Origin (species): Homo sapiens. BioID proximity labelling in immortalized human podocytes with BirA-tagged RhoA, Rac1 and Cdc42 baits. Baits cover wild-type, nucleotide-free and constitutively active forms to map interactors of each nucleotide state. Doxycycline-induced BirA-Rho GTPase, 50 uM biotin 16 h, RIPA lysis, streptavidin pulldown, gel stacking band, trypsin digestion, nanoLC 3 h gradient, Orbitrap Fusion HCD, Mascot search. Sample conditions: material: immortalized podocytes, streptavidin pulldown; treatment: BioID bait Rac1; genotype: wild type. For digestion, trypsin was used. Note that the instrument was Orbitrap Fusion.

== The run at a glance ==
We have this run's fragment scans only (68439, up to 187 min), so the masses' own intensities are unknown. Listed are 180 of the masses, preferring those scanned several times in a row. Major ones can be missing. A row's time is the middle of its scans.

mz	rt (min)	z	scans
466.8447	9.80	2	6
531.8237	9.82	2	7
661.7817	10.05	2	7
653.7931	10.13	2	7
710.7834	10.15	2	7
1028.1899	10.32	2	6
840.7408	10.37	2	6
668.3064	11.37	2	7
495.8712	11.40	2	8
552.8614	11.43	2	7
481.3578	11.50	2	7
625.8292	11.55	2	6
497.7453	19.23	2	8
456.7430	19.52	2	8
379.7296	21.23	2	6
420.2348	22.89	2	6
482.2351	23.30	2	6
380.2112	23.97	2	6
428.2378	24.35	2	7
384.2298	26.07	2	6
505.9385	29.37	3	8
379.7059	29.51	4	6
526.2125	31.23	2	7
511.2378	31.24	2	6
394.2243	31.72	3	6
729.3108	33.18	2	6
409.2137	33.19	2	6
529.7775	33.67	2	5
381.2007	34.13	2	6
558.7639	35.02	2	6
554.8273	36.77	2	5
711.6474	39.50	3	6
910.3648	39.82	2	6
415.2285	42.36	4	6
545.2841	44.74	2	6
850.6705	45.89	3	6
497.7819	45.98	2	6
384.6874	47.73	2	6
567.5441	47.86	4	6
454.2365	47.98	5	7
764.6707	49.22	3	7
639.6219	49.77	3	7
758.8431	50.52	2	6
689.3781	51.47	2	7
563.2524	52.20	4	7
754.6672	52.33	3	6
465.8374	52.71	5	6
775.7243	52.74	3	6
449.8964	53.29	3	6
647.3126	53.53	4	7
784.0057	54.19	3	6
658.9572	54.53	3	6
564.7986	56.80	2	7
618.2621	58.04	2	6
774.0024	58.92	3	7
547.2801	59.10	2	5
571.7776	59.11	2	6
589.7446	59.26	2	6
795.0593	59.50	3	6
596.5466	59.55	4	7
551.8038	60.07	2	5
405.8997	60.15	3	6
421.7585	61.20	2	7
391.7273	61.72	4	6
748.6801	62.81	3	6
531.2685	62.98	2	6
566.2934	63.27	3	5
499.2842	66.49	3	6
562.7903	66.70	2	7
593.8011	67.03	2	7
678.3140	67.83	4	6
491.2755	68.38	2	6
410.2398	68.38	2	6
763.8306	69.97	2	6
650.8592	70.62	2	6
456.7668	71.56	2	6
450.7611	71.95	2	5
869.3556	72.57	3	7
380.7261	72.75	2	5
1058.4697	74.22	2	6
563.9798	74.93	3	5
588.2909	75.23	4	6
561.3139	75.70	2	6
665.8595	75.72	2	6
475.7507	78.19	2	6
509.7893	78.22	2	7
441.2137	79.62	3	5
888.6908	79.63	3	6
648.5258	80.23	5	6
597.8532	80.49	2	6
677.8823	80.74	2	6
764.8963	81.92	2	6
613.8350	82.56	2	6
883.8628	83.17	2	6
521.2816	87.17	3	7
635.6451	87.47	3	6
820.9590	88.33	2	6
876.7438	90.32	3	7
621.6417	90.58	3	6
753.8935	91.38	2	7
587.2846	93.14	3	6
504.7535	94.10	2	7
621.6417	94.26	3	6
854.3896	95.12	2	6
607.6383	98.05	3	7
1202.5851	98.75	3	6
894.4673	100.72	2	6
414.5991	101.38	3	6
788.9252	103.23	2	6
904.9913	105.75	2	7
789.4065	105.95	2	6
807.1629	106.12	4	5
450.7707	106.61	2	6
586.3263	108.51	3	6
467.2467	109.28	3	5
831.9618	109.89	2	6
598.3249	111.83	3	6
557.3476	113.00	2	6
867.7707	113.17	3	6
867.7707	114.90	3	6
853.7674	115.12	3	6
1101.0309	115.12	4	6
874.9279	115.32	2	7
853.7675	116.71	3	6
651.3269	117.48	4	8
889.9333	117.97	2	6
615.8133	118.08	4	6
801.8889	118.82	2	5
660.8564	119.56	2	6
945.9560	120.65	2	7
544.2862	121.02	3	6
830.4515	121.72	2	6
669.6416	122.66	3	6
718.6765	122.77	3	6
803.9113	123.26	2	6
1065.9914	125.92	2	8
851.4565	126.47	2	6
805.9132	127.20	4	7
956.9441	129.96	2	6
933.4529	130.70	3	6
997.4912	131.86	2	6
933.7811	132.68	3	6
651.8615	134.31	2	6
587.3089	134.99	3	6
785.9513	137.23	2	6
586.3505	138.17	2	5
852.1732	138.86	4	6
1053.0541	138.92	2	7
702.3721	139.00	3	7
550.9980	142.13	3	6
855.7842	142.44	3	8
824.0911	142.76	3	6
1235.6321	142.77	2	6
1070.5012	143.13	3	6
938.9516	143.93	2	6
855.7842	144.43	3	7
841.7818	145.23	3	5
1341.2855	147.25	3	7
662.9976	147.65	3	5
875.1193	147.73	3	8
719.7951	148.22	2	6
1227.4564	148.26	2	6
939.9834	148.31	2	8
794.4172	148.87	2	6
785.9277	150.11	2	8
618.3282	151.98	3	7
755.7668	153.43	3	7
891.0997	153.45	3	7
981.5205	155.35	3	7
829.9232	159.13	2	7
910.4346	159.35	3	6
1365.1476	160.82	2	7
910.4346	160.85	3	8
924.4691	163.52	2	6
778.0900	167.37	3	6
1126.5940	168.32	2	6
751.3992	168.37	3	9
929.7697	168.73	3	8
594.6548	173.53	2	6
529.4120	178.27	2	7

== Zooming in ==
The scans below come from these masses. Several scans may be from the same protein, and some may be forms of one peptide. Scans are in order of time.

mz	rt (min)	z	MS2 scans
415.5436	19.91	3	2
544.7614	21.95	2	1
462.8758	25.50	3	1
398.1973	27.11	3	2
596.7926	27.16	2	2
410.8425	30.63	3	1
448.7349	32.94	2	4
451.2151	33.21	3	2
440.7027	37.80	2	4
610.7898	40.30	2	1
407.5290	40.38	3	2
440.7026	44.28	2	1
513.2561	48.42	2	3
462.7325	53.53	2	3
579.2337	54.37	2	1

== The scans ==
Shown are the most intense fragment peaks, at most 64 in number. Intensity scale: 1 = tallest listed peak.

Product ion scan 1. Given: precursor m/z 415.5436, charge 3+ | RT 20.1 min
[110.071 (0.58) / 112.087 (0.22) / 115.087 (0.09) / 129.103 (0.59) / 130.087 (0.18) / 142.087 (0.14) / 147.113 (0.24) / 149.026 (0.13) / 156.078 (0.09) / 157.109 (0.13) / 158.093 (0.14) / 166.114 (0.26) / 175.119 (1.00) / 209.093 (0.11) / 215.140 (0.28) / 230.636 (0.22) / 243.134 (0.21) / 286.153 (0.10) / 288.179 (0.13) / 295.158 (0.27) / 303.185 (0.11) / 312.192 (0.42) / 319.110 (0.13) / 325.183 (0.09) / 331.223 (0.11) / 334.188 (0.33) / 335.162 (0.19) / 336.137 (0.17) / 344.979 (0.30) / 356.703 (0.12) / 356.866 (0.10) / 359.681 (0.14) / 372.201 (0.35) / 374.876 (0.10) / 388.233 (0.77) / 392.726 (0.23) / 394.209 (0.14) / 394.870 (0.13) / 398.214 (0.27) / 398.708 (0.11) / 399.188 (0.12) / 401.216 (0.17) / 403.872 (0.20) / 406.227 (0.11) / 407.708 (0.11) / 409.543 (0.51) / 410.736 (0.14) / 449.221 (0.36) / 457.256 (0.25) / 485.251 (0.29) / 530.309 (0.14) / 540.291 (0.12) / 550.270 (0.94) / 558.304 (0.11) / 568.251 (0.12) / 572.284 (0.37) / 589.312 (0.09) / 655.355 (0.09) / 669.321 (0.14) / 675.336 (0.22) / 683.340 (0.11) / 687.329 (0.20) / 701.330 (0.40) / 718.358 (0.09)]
What it could be:
1. RNK[Carboxymethyl]THTLC[Carboxymethyl]R [moderate]
Marked peaks: y1 = 175.119; y2 = 336.137; y3 = 449.221; y4 = 550.270; y5 = 687.329; b3 = 457.256; b4 = 558.304; b6²⁺ = 398.708; y1-H2O = 157.109; y1-NH3 = 158.093; y2-NH3 = 319.110; y5-H2O = 669.321; y5-H2O²⁺ = 335.162; b4-H2O = 540.291; a4 = 530.309; prec-H2O³⁺ = 409.543; Imm-H = 110.071; Imm-R-NH3 = 112.087

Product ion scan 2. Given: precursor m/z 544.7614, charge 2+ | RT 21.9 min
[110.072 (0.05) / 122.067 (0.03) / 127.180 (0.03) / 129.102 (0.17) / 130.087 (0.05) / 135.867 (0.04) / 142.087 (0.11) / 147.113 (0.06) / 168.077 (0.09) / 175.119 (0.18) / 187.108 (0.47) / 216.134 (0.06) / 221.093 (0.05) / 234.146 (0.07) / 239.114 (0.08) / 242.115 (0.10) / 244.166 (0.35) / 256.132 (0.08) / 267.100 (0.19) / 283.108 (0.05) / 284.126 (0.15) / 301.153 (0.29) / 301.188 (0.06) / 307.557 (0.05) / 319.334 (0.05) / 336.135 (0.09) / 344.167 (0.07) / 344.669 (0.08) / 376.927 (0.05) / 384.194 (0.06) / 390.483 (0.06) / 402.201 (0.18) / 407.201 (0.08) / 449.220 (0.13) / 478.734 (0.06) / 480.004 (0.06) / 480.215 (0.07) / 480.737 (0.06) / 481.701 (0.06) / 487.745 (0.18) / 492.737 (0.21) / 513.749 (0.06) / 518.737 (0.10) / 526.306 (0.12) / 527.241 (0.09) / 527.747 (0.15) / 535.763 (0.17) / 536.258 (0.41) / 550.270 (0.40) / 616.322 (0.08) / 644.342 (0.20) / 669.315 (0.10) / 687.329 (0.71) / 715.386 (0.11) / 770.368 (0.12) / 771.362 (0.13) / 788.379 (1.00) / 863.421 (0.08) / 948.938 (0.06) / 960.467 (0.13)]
What it could be:
1. NK[Carboxymethyl]THTLC[Carboxymethyl]R [moderate]
Marked peaks: y1 = 175.119; y2 = 336.135; y3 = 449.220; y4 = 550.270; y5 = 687.329; y5²⁺ = 344.167; y6 = 788.379; y7²⁺ = 487.745; b2 = 301.153; b3 = 402.201; y5-H2O = 669.315; y6-H2O = 770.368; y7-H2O²⁺ = 478.734; b2-NH3 = 284.126; b3-H2O = 384.194; prec-H2O²⁺ = 535.763; prec-NH3²⁺ = 536.258; int(TH) = 239.114; Imm-H = 110.072

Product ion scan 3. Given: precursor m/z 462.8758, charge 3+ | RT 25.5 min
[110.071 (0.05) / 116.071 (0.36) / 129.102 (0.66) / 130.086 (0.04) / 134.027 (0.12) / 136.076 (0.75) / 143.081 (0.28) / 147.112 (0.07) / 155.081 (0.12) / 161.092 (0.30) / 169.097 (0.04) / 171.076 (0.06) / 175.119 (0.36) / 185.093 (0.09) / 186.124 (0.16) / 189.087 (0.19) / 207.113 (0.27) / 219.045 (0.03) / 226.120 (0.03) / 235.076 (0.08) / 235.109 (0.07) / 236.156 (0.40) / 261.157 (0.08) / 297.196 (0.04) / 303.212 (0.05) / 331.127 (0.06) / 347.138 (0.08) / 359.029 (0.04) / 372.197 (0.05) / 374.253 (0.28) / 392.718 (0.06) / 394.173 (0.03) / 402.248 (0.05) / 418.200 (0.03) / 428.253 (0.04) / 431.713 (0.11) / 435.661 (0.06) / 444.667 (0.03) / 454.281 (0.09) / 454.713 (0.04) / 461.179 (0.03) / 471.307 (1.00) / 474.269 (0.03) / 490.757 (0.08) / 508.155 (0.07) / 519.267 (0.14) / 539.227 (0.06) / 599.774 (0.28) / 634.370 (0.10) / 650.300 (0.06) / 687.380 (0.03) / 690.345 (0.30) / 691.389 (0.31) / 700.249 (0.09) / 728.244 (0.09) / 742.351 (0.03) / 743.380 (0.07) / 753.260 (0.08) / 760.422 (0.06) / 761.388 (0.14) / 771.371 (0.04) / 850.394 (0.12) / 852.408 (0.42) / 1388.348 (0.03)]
What it could be:
1. STC[Carboxymethyl]GKC[Carboxymethyl]GYPAKR [very high]
Marked peaks: y1 = 175.119; y2 = 303.212; y3 = 374.253; y4 = 471.307; y4²⁺ = 236.156; y5 = 634.370; y6 = 691.389; y7 = 852.408; y8²⁺ = 490.757; y9²⁺ = 519.267; y10²⁺ = 599.774; y11²⁺ = 650.300; b2 = 189.087; b7 = 753.260; y4-NH3 = 454.281; y7-NH3²⁺ = 418.200; b2-H2O = 171.076; a2 = 161.092; int(PA) = 169.097; int(GK) = 186.124; int(C[Carboxymethyl]G) = 219.045; int(PAK) = 297.196; int(C[Carboxymethyl]GK) = 347.138; int(C[Carboxymethyl]GKC[Carboxymethyl]) = 508.155; Imm-Y = 136.076

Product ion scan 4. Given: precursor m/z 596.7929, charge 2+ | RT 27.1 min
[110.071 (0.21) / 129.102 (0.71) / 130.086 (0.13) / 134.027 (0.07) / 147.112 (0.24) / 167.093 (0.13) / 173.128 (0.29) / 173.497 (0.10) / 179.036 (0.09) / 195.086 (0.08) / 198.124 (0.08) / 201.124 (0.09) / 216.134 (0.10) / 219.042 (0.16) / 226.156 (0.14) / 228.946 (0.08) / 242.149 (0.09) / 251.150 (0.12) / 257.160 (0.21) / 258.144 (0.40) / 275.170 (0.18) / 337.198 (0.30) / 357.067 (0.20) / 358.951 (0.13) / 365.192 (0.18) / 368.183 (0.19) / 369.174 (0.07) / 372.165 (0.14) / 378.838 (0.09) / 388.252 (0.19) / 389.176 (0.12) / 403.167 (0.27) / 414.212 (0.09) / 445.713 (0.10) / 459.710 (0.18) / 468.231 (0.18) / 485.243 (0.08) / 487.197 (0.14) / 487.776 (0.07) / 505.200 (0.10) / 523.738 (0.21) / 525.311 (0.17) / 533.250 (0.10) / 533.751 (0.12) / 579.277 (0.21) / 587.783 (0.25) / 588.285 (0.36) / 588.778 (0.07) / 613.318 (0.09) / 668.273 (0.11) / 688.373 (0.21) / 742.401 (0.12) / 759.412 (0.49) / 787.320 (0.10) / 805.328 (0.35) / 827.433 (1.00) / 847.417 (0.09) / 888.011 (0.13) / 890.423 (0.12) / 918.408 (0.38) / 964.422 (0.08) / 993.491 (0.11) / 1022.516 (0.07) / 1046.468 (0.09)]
What it could be:
1. C[Carboxymethyl]GSKAYHLQK [very high]
Marked peaks: y1 = 147.112; y2 = 275.170; y3 = 388.252; y4 = 525.311; y5 = 688.373; y6 = 759.412; y8²⁺ = 487.776; b2 = 219.042; b5 = 505.200; b6 = 668.273; b7 = 805.328; b7²⁺ = 403.167; b8 = 918.408; b8²⁺ = 459.710; b9 = 1046.468; b9²⁺ = 523.738; y1-H2O = 129.102; y1-NH3 = 130.086; y2-H2O = 257.160; y2-NH3 = 258.144; b5-H2O = 487.197; b7-H2O = 787.320; a1 = 134.027; prec-H2O²⁺ = 587.783; prec-NH3²⁺ = 588.285; int(SK-H2O) = 198.124; int(SK) = 216.134; int(LQ) = 242.149; int(HL) = 251.150; int(AYH) = 372.165; int(YHL) = 414.212; Imm-H = 110.071

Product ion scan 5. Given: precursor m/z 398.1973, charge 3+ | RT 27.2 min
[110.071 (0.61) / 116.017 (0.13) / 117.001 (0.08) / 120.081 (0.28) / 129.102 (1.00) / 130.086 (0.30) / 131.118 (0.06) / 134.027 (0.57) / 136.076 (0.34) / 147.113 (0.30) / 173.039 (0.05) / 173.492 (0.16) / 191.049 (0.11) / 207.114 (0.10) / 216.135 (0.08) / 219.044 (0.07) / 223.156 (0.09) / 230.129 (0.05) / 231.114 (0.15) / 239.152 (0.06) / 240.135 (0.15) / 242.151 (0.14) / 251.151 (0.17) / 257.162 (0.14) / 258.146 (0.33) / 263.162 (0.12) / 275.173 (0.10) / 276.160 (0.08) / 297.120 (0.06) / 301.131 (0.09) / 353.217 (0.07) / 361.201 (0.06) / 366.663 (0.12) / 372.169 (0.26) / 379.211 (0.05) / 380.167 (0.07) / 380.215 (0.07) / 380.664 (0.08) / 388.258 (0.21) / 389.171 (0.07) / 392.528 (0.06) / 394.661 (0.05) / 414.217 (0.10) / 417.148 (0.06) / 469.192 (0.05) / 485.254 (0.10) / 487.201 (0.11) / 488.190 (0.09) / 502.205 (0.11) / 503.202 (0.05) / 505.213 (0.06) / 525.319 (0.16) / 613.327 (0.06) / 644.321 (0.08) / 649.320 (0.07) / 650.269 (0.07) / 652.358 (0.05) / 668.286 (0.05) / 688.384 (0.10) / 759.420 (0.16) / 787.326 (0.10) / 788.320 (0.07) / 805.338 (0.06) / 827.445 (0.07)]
The same neutral mass as scan 4, in a different charge state and at about the same time. Recurring here: that scan's b6, b7, y1, y2, y3, y4, y5 and y6.
What it could be:
1. C[Carboxymethyl]GSKAYHLQK [very high]
Marked peaks: y1 = 147.113; y2 = 275.173; y3 = 388.258; y4 = 525.319; y4²⁺ = 263.162; y5 = 688.384; y6 = 759.420; y6²⁺ = 380.215; b2 = 219.044; b5 = 505.213; b6 = 668.286; b7 = 805.338; y1-H2O = 129.102; y1-NH3 = 130.086; y2-H2O = 257.162; y2-NH3 = 258.146; b4-NH3 = 417.148; b5-H2O = 487.201; b5-NH3 = 488.190; b6-H2O = 650.269; b7-H2O = 787.326; b7-NH3 = 788.320; b7-NH3²⁺ = 394.661; a1 = 134.027; a2 = 191.049; prec-NH3³⁺ = 392.528; int(SK) = 216.135; int(HL-CO) = 223.156; int(LQ) = 242.151; int(HL) = 251.151; int(YH) = 301.131; int(AYH) = 372.169; int(HLQ) = 379.211; int(YHL) = 414.217; int(AYHL) = 485.254; Imm-H = 110.071; Imm-Y = 136.076

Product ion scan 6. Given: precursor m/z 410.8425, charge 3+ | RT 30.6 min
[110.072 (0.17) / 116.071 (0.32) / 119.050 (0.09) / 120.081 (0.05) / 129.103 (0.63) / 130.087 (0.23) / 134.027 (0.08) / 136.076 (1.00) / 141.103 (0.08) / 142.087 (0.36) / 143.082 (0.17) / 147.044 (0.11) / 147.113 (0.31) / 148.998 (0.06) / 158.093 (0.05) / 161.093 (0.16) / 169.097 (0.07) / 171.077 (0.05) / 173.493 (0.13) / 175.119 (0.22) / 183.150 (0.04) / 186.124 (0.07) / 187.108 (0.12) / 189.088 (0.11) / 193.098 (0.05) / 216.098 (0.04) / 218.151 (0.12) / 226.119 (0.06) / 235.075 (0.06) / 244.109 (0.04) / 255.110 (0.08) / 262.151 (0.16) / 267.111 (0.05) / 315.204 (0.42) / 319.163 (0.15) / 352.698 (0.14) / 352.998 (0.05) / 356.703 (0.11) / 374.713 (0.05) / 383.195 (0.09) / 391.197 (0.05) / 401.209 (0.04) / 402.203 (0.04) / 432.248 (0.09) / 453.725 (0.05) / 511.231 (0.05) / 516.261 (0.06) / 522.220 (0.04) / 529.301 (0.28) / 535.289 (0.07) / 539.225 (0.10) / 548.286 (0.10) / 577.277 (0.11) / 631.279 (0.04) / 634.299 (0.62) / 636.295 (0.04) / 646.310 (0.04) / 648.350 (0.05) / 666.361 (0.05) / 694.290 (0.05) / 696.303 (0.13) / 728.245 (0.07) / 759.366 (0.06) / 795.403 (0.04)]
Compared with scan 3, this peptide measures about 156.10 Da lighter. Recurring here: that scan's b2. Shifted by that mass: scan 3's y2 to 147.113 (y1 here), y3 to 218.151 (y2 here), y4 to 315.204 (y3 here), y6 to 535.289 (y5 here), y7 to 696.303 (y6 here).
What it could be:
1. STC[Carboxymethyl]GKC[Carboxymethyl]GYPAK [very high]
Marked peaks: y1 = 147.113; y2 = 218.151; y3 = 315.204; y5 = 535.289; y6 = 696.303; b2 = 189.088; y1-H2O = 129.103; y1-NH3 = 130.087; b2-H2O = 171.077; a2 = 161.093; Imm-Y = 136.076
Probable second peptide in the scan: YGSQEHPIGDK (3+, m/z 410.86): y3 = 319.163; y4 = 432.248; y5 = 529.301; y6 = 666.361; y7 = 795.403

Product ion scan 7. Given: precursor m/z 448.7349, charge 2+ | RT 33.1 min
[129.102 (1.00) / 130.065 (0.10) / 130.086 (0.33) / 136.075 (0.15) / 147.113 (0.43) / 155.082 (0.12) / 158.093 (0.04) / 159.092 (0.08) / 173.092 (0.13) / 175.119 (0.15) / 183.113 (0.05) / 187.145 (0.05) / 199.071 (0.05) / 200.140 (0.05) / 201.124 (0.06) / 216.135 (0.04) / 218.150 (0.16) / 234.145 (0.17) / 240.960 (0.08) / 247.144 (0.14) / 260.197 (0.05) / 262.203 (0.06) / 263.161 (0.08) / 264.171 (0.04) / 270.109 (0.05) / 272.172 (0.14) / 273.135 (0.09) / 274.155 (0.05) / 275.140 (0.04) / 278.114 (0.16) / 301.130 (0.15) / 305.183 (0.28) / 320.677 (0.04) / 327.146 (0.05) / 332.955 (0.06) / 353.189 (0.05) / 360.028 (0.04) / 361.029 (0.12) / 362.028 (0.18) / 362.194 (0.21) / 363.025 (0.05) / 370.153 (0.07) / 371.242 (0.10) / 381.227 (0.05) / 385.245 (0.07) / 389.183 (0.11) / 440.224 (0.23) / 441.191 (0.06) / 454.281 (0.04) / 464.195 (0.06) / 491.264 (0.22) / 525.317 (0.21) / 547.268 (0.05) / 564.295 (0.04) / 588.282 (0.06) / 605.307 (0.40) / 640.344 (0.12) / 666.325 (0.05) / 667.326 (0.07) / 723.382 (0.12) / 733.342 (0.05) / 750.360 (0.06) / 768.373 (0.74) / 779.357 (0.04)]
What it could be:
1. KYNWSAK [very high]
Marked peaks: y1 = 147.113; y2 = 218.150; y3 = 305.183; y4 = 491.264; y5 = 605.307; y6 = 768.373; b6 = 750.360; y1-H2O = 129.102; y1-NH3 = 130.086; y2-H2O = 200.140; y2-NH3 = 201.124; y5-NH3 = 588.282; b2-H2O = 274.155; b2-NH3 = 275.140; b3-NH3 = 389.183; b6-NH3 = 733.342; a2 = 264.171; prec-NH3²⁺ = 440.224; int(NW-CO) = 273.135; int(YN) = 278.114; int(NW) = 301.130; int(YNW) = 464.195; Imm-Y = 136.075; Imm-W = 159.092

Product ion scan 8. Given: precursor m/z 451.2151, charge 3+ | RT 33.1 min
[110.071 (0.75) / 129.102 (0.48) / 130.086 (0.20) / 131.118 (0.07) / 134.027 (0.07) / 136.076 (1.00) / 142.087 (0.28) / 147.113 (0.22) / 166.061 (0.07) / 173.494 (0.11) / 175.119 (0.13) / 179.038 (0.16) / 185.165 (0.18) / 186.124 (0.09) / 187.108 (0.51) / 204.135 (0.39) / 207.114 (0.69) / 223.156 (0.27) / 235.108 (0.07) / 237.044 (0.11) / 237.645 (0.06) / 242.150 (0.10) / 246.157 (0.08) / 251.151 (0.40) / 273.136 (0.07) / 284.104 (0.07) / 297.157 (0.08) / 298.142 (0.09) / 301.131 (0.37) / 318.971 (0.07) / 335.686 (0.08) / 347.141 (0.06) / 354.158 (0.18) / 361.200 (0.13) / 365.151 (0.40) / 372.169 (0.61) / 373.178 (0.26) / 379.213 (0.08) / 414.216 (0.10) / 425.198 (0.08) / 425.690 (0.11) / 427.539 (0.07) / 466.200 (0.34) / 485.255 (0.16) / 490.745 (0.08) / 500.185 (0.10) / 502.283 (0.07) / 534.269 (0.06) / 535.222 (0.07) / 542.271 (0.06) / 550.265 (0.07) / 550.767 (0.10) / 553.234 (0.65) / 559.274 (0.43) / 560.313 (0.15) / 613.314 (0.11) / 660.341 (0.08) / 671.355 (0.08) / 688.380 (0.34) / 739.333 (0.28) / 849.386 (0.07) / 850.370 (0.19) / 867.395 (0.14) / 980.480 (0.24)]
What it could be:
1. AYHLQK[Carboxymethyl]STC[Carboxymethyl]GK [moderate]
Marked peaks: y1 = 147.113; y2 = 204.135; y3 = 365.151; y4 = 466.200; y5 = 553.234; y6 = 739.333; y7 = 867.395; y8 = 980.480; y8²⁺ = 490.745; y9²⁺ = 559.274; y10³⁺ = 427.539; b2 = 235.108; b3 = 372.169; b4 = 485.255; b5 = 613.314; y1-H2O = 129.102; y1-NH3 = 130.086; y2-H2O = 186.124; y2-NH3 = 187.108; y3-H2O = 347.141; y5-H2O = 535.222; y7-H2O = 849.386; y7-NH3 = 850.370; y7-H2O²⁺ = 425.198; y7-NH3²⁺ = 425.690; y9-H2O²⁺ = 550.265; b3-H2O = 354.158; a2 = 207.114; int(HL-CO) = 223.156; int(LQ) = 242.150; int(HL) = 251.151; int(YH-CO) = 273.136; int(YH) = 301.131; int(HLQ) = 379.213; int(YHL) = 414.216; Imm-H = 110.071; Imm-Y = 136.076

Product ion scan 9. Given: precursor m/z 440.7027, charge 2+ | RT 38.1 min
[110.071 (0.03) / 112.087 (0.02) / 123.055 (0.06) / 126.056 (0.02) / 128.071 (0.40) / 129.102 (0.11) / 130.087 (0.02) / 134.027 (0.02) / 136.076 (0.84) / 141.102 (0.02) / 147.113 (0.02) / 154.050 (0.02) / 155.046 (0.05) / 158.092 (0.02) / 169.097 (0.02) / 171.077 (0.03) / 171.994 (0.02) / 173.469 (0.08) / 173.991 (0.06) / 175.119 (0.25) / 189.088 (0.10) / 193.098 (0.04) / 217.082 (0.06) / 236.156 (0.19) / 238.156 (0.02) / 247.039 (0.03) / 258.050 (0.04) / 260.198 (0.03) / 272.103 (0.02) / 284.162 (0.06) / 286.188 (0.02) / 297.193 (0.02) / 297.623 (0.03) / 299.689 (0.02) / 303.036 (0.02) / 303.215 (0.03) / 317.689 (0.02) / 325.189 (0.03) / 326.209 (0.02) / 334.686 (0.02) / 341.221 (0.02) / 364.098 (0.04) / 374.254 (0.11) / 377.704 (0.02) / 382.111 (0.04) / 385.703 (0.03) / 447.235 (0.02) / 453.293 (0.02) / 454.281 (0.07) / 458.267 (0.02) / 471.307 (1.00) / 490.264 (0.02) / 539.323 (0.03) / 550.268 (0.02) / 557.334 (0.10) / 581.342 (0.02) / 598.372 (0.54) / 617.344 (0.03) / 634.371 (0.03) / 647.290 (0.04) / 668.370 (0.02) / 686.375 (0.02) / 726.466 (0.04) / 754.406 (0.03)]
Compared with scan 3, the neutral mass is about 506.21 Da lighter. The peaks in common include that scan's y1, y2, y3, y4, y4²⁺ and y5. Moved by the same mass: scan 3's b7 to 247.039 (b2 here).
What it could be:
1. [Formyl]-C[Carboxymethyl]GYPAKR [high]
Marked peaks: y1 = 175.119; y2 = 303.215; y3 = 374.254; y4 = 471.307; y4²⁺ = 236.156; y5 = 634.371; y5²⁺ = 317.689; b2 = 247.039; y1-NH3 = 158.092; y2-NH3 = 286.188; y4-H2O = 453.293; y4-NH3 = 454.281; y5-NH3 = 617.344; a3 = 382.111; int(PA-CO) = 141.102; int(PA) = 169.097; int(PAK) = 297.193; Imm-R-NH3 = 112.087; Imm-Y = 136.076

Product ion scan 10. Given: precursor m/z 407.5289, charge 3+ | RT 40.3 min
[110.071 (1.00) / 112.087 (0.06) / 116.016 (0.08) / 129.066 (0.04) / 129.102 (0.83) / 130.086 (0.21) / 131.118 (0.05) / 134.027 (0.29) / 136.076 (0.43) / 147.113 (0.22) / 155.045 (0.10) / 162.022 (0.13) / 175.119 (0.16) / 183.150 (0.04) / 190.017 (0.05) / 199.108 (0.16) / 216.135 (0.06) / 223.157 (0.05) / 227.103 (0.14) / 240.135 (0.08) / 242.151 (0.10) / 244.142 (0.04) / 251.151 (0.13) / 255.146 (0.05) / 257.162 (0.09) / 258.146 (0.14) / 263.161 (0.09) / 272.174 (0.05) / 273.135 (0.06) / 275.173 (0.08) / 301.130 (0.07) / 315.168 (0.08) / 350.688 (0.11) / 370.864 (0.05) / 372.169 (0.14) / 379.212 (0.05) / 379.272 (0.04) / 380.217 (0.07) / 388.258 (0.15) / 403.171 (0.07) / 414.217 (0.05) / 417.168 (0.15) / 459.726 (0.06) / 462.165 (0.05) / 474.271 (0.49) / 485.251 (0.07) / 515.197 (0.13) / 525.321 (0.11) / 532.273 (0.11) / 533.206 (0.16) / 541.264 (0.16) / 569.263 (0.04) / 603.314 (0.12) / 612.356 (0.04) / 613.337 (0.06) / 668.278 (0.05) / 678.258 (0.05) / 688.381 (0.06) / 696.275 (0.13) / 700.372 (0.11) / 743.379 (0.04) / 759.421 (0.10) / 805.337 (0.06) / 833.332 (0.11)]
Against scan 4, the neutral mass is about 27.99 Da heavier. Shared peaks include scan 4's y1, y2, y3, y4, y5 and y6. Moved by the same mass, divided by the ion's charge: that scan's b5 to 533.206, b6 to 696.275, b7 to 833.332, b7²⁺ to 417.168.
What it could be:
1. [Formyl]-C[Carboxymethyl]GSKAYHLQK [high]
Marked peaks: y1 = 147.113; y2 = 275.173; y3 = 388.258; y4 = 525.321; y4²⁺ = 263.161; y5 = 688.381; y6 = 759.421; y6²⁺ = 380.217; b1 = 190.017; b4 = 462.165; b5 = 533.206; b6 = 696.275; b7 = 833.332; b7²⁺ = 417.168; y1-H2O = 129.102; y1-NH3 = 130.086; y2-H2O = 257.162; y2-NH3 = 258.146; b5-H2O = 515.197; b6-H2O = 678.258; a1 = 162.022; a6 = 668.278; a7 = 805.337; int(SK) = 216.135; int(HL-CO) = 223.157; int(LQ) = 242.151; int(HL) = 251.151; int(YH-CO) = 273.135; int(YH) = 301.130; int(AYH) = 372.169; int(HLQ) = 379.212; int(YHL) = 414.217; int(AYHL) = 485.251; Imm-H = 110.071; Imm-Y = 136.076

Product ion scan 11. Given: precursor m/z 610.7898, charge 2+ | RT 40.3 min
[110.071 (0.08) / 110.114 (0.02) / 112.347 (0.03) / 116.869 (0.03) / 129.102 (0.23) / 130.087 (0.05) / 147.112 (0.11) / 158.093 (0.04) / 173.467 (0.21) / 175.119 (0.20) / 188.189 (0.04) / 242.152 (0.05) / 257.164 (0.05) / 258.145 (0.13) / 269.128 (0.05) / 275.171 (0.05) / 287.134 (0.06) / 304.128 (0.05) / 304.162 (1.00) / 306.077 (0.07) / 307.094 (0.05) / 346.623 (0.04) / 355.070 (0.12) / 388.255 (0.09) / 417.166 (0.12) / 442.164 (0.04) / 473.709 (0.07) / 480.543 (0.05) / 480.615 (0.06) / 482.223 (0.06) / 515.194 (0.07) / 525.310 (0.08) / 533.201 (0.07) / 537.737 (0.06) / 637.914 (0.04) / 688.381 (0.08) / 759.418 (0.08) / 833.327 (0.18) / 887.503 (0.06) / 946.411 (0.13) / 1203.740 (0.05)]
Same neutral mass as scan 10, at another charge and at about the same time. Shared peaks include scan 10's b7, b7²⁺, y1, y2, y3, y4, y5 and y6.
What it could be:
1. [Formyl]-C[Carboxymethyl]GSKAYHLQK [high]
Marked peaks: y1 = 147.112; y2 = 275.171; y3 = 388.255; y4 = 525.310; y5 = 688.381; y6 = 759.418; y7 = 887.503; b5 = 533.201; b7 = 833.327; b7²⁺ = 417.166; b8 = 946.411; b8²⁺ = 473.709; b9²⁺ = 537.737; y1-H2O = 129.102; y1-NH3 = 130.087; y2-NH3 = 258.145; b5-H2O = 515.194; a3 = 306.077; Imm-H = 110.071

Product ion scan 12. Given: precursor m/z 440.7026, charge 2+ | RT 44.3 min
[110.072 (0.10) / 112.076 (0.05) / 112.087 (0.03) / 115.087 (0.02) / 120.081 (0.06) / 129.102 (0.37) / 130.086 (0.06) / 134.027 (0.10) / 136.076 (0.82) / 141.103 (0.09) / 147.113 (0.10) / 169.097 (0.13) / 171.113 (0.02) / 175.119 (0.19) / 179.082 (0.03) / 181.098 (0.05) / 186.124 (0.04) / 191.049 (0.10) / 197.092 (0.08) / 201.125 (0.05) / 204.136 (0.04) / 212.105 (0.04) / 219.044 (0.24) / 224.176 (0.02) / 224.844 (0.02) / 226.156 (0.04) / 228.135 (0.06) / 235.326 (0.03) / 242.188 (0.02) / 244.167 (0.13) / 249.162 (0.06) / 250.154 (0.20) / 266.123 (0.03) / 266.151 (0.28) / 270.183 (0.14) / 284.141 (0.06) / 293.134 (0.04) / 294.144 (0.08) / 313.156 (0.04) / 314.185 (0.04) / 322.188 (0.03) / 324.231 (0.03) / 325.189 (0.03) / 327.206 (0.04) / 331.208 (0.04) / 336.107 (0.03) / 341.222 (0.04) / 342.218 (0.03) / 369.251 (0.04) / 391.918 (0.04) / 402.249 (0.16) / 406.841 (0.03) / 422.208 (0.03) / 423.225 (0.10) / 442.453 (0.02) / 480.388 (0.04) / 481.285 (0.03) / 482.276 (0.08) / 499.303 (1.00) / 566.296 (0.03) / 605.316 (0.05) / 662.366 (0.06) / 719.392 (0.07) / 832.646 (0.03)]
What it could be:
1. C[Carboxymethyl]GYPAK[Formyl]R [high]
Marked peaks: y1 = 175.119; y2 = 331.208; y3 = 402.249; y4 = 499.303; y4²⁺ = 250.154; y5 = 662.366; y6 = 719.392; b2 = 219.044; y2-NH3 = 314.185; y4-NH3 = 482.276; a1 = 134.027; a2 = 191.049; int(PA-CO) = 141.103; int(PA) = 169.097; int(AK[Formyl]) = 228.135; int(PAK[Formyl]) = 325.189; Imm-R-NH3 = 112.087; Imm-Y = 136.076

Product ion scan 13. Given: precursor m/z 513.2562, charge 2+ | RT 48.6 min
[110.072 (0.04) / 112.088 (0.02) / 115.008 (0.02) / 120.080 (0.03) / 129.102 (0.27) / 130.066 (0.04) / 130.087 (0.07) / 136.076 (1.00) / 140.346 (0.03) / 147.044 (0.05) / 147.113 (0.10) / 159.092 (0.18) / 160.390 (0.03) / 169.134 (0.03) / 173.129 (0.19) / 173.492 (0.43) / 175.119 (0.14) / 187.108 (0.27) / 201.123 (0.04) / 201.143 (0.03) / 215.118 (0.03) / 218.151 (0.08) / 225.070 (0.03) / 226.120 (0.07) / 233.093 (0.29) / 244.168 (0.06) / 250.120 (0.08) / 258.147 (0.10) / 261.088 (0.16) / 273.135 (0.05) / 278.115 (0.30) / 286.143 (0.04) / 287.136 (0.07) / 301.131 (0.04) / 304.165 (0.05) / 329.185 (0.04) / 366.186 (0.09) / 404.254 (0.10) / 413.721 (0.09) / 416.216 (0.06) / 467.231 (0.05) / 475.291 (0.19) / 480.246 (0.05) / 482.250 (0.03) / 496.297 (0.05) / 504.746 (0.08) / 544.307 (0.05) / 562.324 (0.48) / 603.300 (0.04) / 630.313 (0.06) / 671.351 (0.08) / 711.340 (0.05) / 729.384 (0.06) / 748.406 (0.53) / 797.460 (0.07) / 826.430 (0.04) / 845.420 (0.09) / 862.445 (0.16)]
What it could be:
1. YNWSAK[Carboxymethyl]AK [moderate]
Marked peaks: y1 = 147.113; y2 = 218.151; y3 = 404.254; y4 = 475.291; y5 = 562.324; y6 = 748.406; y7 = 862.445; b2 = 278.115; y1-H2O = 129.102; y1-NH3 = 130.087; y2-NH3 = 201.123; y5-H2O = 544.307; y6-NH3²⁺ = 366.186; y7-NH3 = 845.420; b2-NH3 = 261.088; a2 = 250.120; prec-NH3²⁺ = 504.746; int(AK[Carboxymethyl]) = 258.147; int(NW-CO) = 273.135; int(NW) = 301.131; int(AK[Carboxymethyl]A) = 329.185; int(SAK[Carboxymethyl]A) = 416.216; Imm-Y = 136.076; Imm-W = 159.092

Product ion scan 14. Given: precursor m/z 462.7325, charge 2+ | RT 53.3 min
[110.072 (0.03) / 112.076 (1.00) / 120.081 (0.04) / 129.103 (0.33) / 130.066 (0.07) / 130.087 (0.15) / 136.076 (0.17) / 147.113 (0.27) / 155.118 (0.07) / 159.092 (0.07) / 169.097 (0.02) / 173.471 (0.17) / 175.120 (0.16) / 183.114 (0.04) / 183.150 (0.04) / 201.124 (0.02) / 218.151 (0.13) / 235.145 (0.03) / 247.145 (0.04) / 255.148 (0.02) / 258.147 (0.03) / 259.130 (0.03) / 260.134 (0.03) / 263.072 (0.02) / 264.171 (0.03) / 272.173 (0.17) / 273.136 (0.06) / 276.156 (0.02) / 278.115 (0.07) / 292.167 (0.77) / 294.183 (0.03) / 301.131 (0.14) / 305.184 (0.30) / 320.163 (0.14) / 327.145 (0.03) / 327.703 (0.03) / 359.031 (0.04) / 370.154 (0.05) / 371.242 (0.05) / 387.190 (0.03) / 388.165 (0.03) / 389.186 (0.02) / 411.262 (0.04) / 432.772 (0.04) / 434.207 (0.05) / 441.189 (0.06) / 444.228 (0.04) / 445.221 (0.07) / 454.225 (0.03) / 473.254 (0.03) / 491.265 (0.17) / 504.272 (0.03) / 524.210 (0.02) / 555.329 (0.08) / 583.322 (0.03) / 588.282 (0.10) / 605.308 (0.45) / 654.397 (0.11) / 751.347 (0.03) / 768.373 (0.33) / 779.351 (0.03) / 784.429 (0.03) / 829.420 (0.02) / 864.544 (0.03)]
Relative to scan 7, this peptide measures about 28.00 Da heavier. The peaks in common include that scan's y1, y2, y3, y4, y5 and y6.
What it could be:
1. K[Formyl]YNWSAK [moderate]
2. [Formyl]-KYNWSAK [very low]
The doubt is over which residue is modified.
Marked peaks (best match): y1 = 147.113; y2 = 218.151; y3 = 305.184; y4 = 491.265; y5 = 605.308; y6 = 768.373; b2 = 320.163; b3 = 434.207; y1-NH3 = 130.087; y2-NH3 = 201.124; y4-H2O = 473.254; y5-NH3 = 588.282; y6-NH3 = 751.347; a1 = 129.103; a2 = 292.167; prec-NH3²⁺ = 454.225; int(NW-CO) = 273.136; int(YN) = 278.115; int(NW) = 301.131; int(NWS-H2O) = 370.154; int(NWS) = 388.165; Imm-Y = 136.076; Imm-W = 159.092

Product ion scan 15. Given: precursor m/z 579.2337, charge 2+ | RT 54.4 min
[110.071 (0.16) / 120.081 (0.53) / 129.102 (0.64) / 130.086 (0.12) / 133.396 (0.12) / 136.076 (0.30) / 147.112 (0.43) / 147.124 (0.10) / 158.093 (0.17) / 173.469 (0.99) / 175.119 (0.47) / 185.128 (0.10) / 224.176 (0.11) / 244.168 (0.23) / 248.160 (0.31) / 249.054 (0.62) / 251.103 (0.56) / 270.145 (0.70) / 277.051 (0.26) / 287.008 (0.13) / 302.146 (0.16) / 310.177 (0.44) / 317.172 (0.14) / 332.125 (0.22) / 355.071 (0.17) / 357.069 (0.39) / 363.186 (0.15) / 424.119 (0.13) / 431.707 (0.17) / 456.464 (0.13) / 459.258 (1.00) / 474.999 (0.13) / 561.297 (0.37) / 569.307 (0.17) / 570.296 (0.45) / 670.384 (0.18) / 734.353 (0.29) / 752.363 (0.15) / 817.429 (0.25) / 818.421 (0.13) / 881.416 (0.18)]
What it could be:
1. DC[Carboxymethyl]FM[Oxidation]QPGGTK [very high]
Marked peaks: y1 = 147.112; y2 = 248.160; y5 = 459.258; y7 = 734.353; y8 = 881.416; b2 = 277.051; b3 = 424.119; y1-H2O = 129.102; y1-NH3 = 130.086; y6-H2O = 569.307; y6-NH3 = 570.296; y8-CH4SO = 817.429; a2 = 249.054; Imm-F = 120.081

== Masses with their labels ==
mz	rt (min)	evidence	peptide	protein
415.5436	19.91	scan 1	RNK[Carboxymethyl]THTLC[Carboxymethyl]R (uncertain)	RPL37, if the peptide is right
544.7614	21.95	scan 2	NK[Carboxymethyl]THTLC[Carboxymethyl]R (uncertain)	RPL37, if the peptide is right
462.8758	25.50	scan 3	STC[Carboxymethyl]GKC[Carboxymethyl]GYPAKR	RPL37
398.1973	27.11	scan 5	C[Carboxymethyl]GSKAYHLQK	RPL37
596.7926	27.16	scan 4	C[Carboxymethyl]GSKAYHLQK	RPL37
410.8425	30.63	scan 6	STC[Carboxymethyl]GKC[Carboxymethyl]GYPAK	RPL37
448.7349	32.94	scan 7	KYNWSAK	RPL37
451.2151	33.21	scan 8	AYHLQK[Carboxymethyl]STC[Carboxymethyl]GK (uncertain)	RPL37, if the peptide is right
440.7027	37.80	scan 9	[Formyl]-C[Carboxymethyl]GYPAKR	RPL37
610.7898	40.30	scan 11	[Formyl]-C[Carboxymethyl]GSKAYHLQK	RPL37
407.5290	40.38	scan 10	[Formyl]-C[Carboxymethyl]GSKAYHLQK	RPL37
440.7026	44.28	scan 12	C[Carboxymethyl]GYPAK[Formyl]R	RPL37
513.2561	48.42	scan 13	YNWSAK[Carboxymethyl]AK (uncertain)	RPL37, if the peptide is right
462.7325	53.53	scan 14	K[Formyl]YNWSAK (site uncertain)	RPL37
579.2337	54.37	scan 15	DC[Carboxymethyl]FM[Oxidation]QPGGTK	ZCCHC17

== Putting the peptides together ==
- Scans 3, 4, 5, 6, 7, 9, 10, 11, 12 and 14: 5 peptides of Large ribosomal subunit protein eL37 (RPL37, P61927). These scans cover residues 22-43 and 46-52 of its 97 residues. Scans 1, 2, 8 and 13 may belong here too.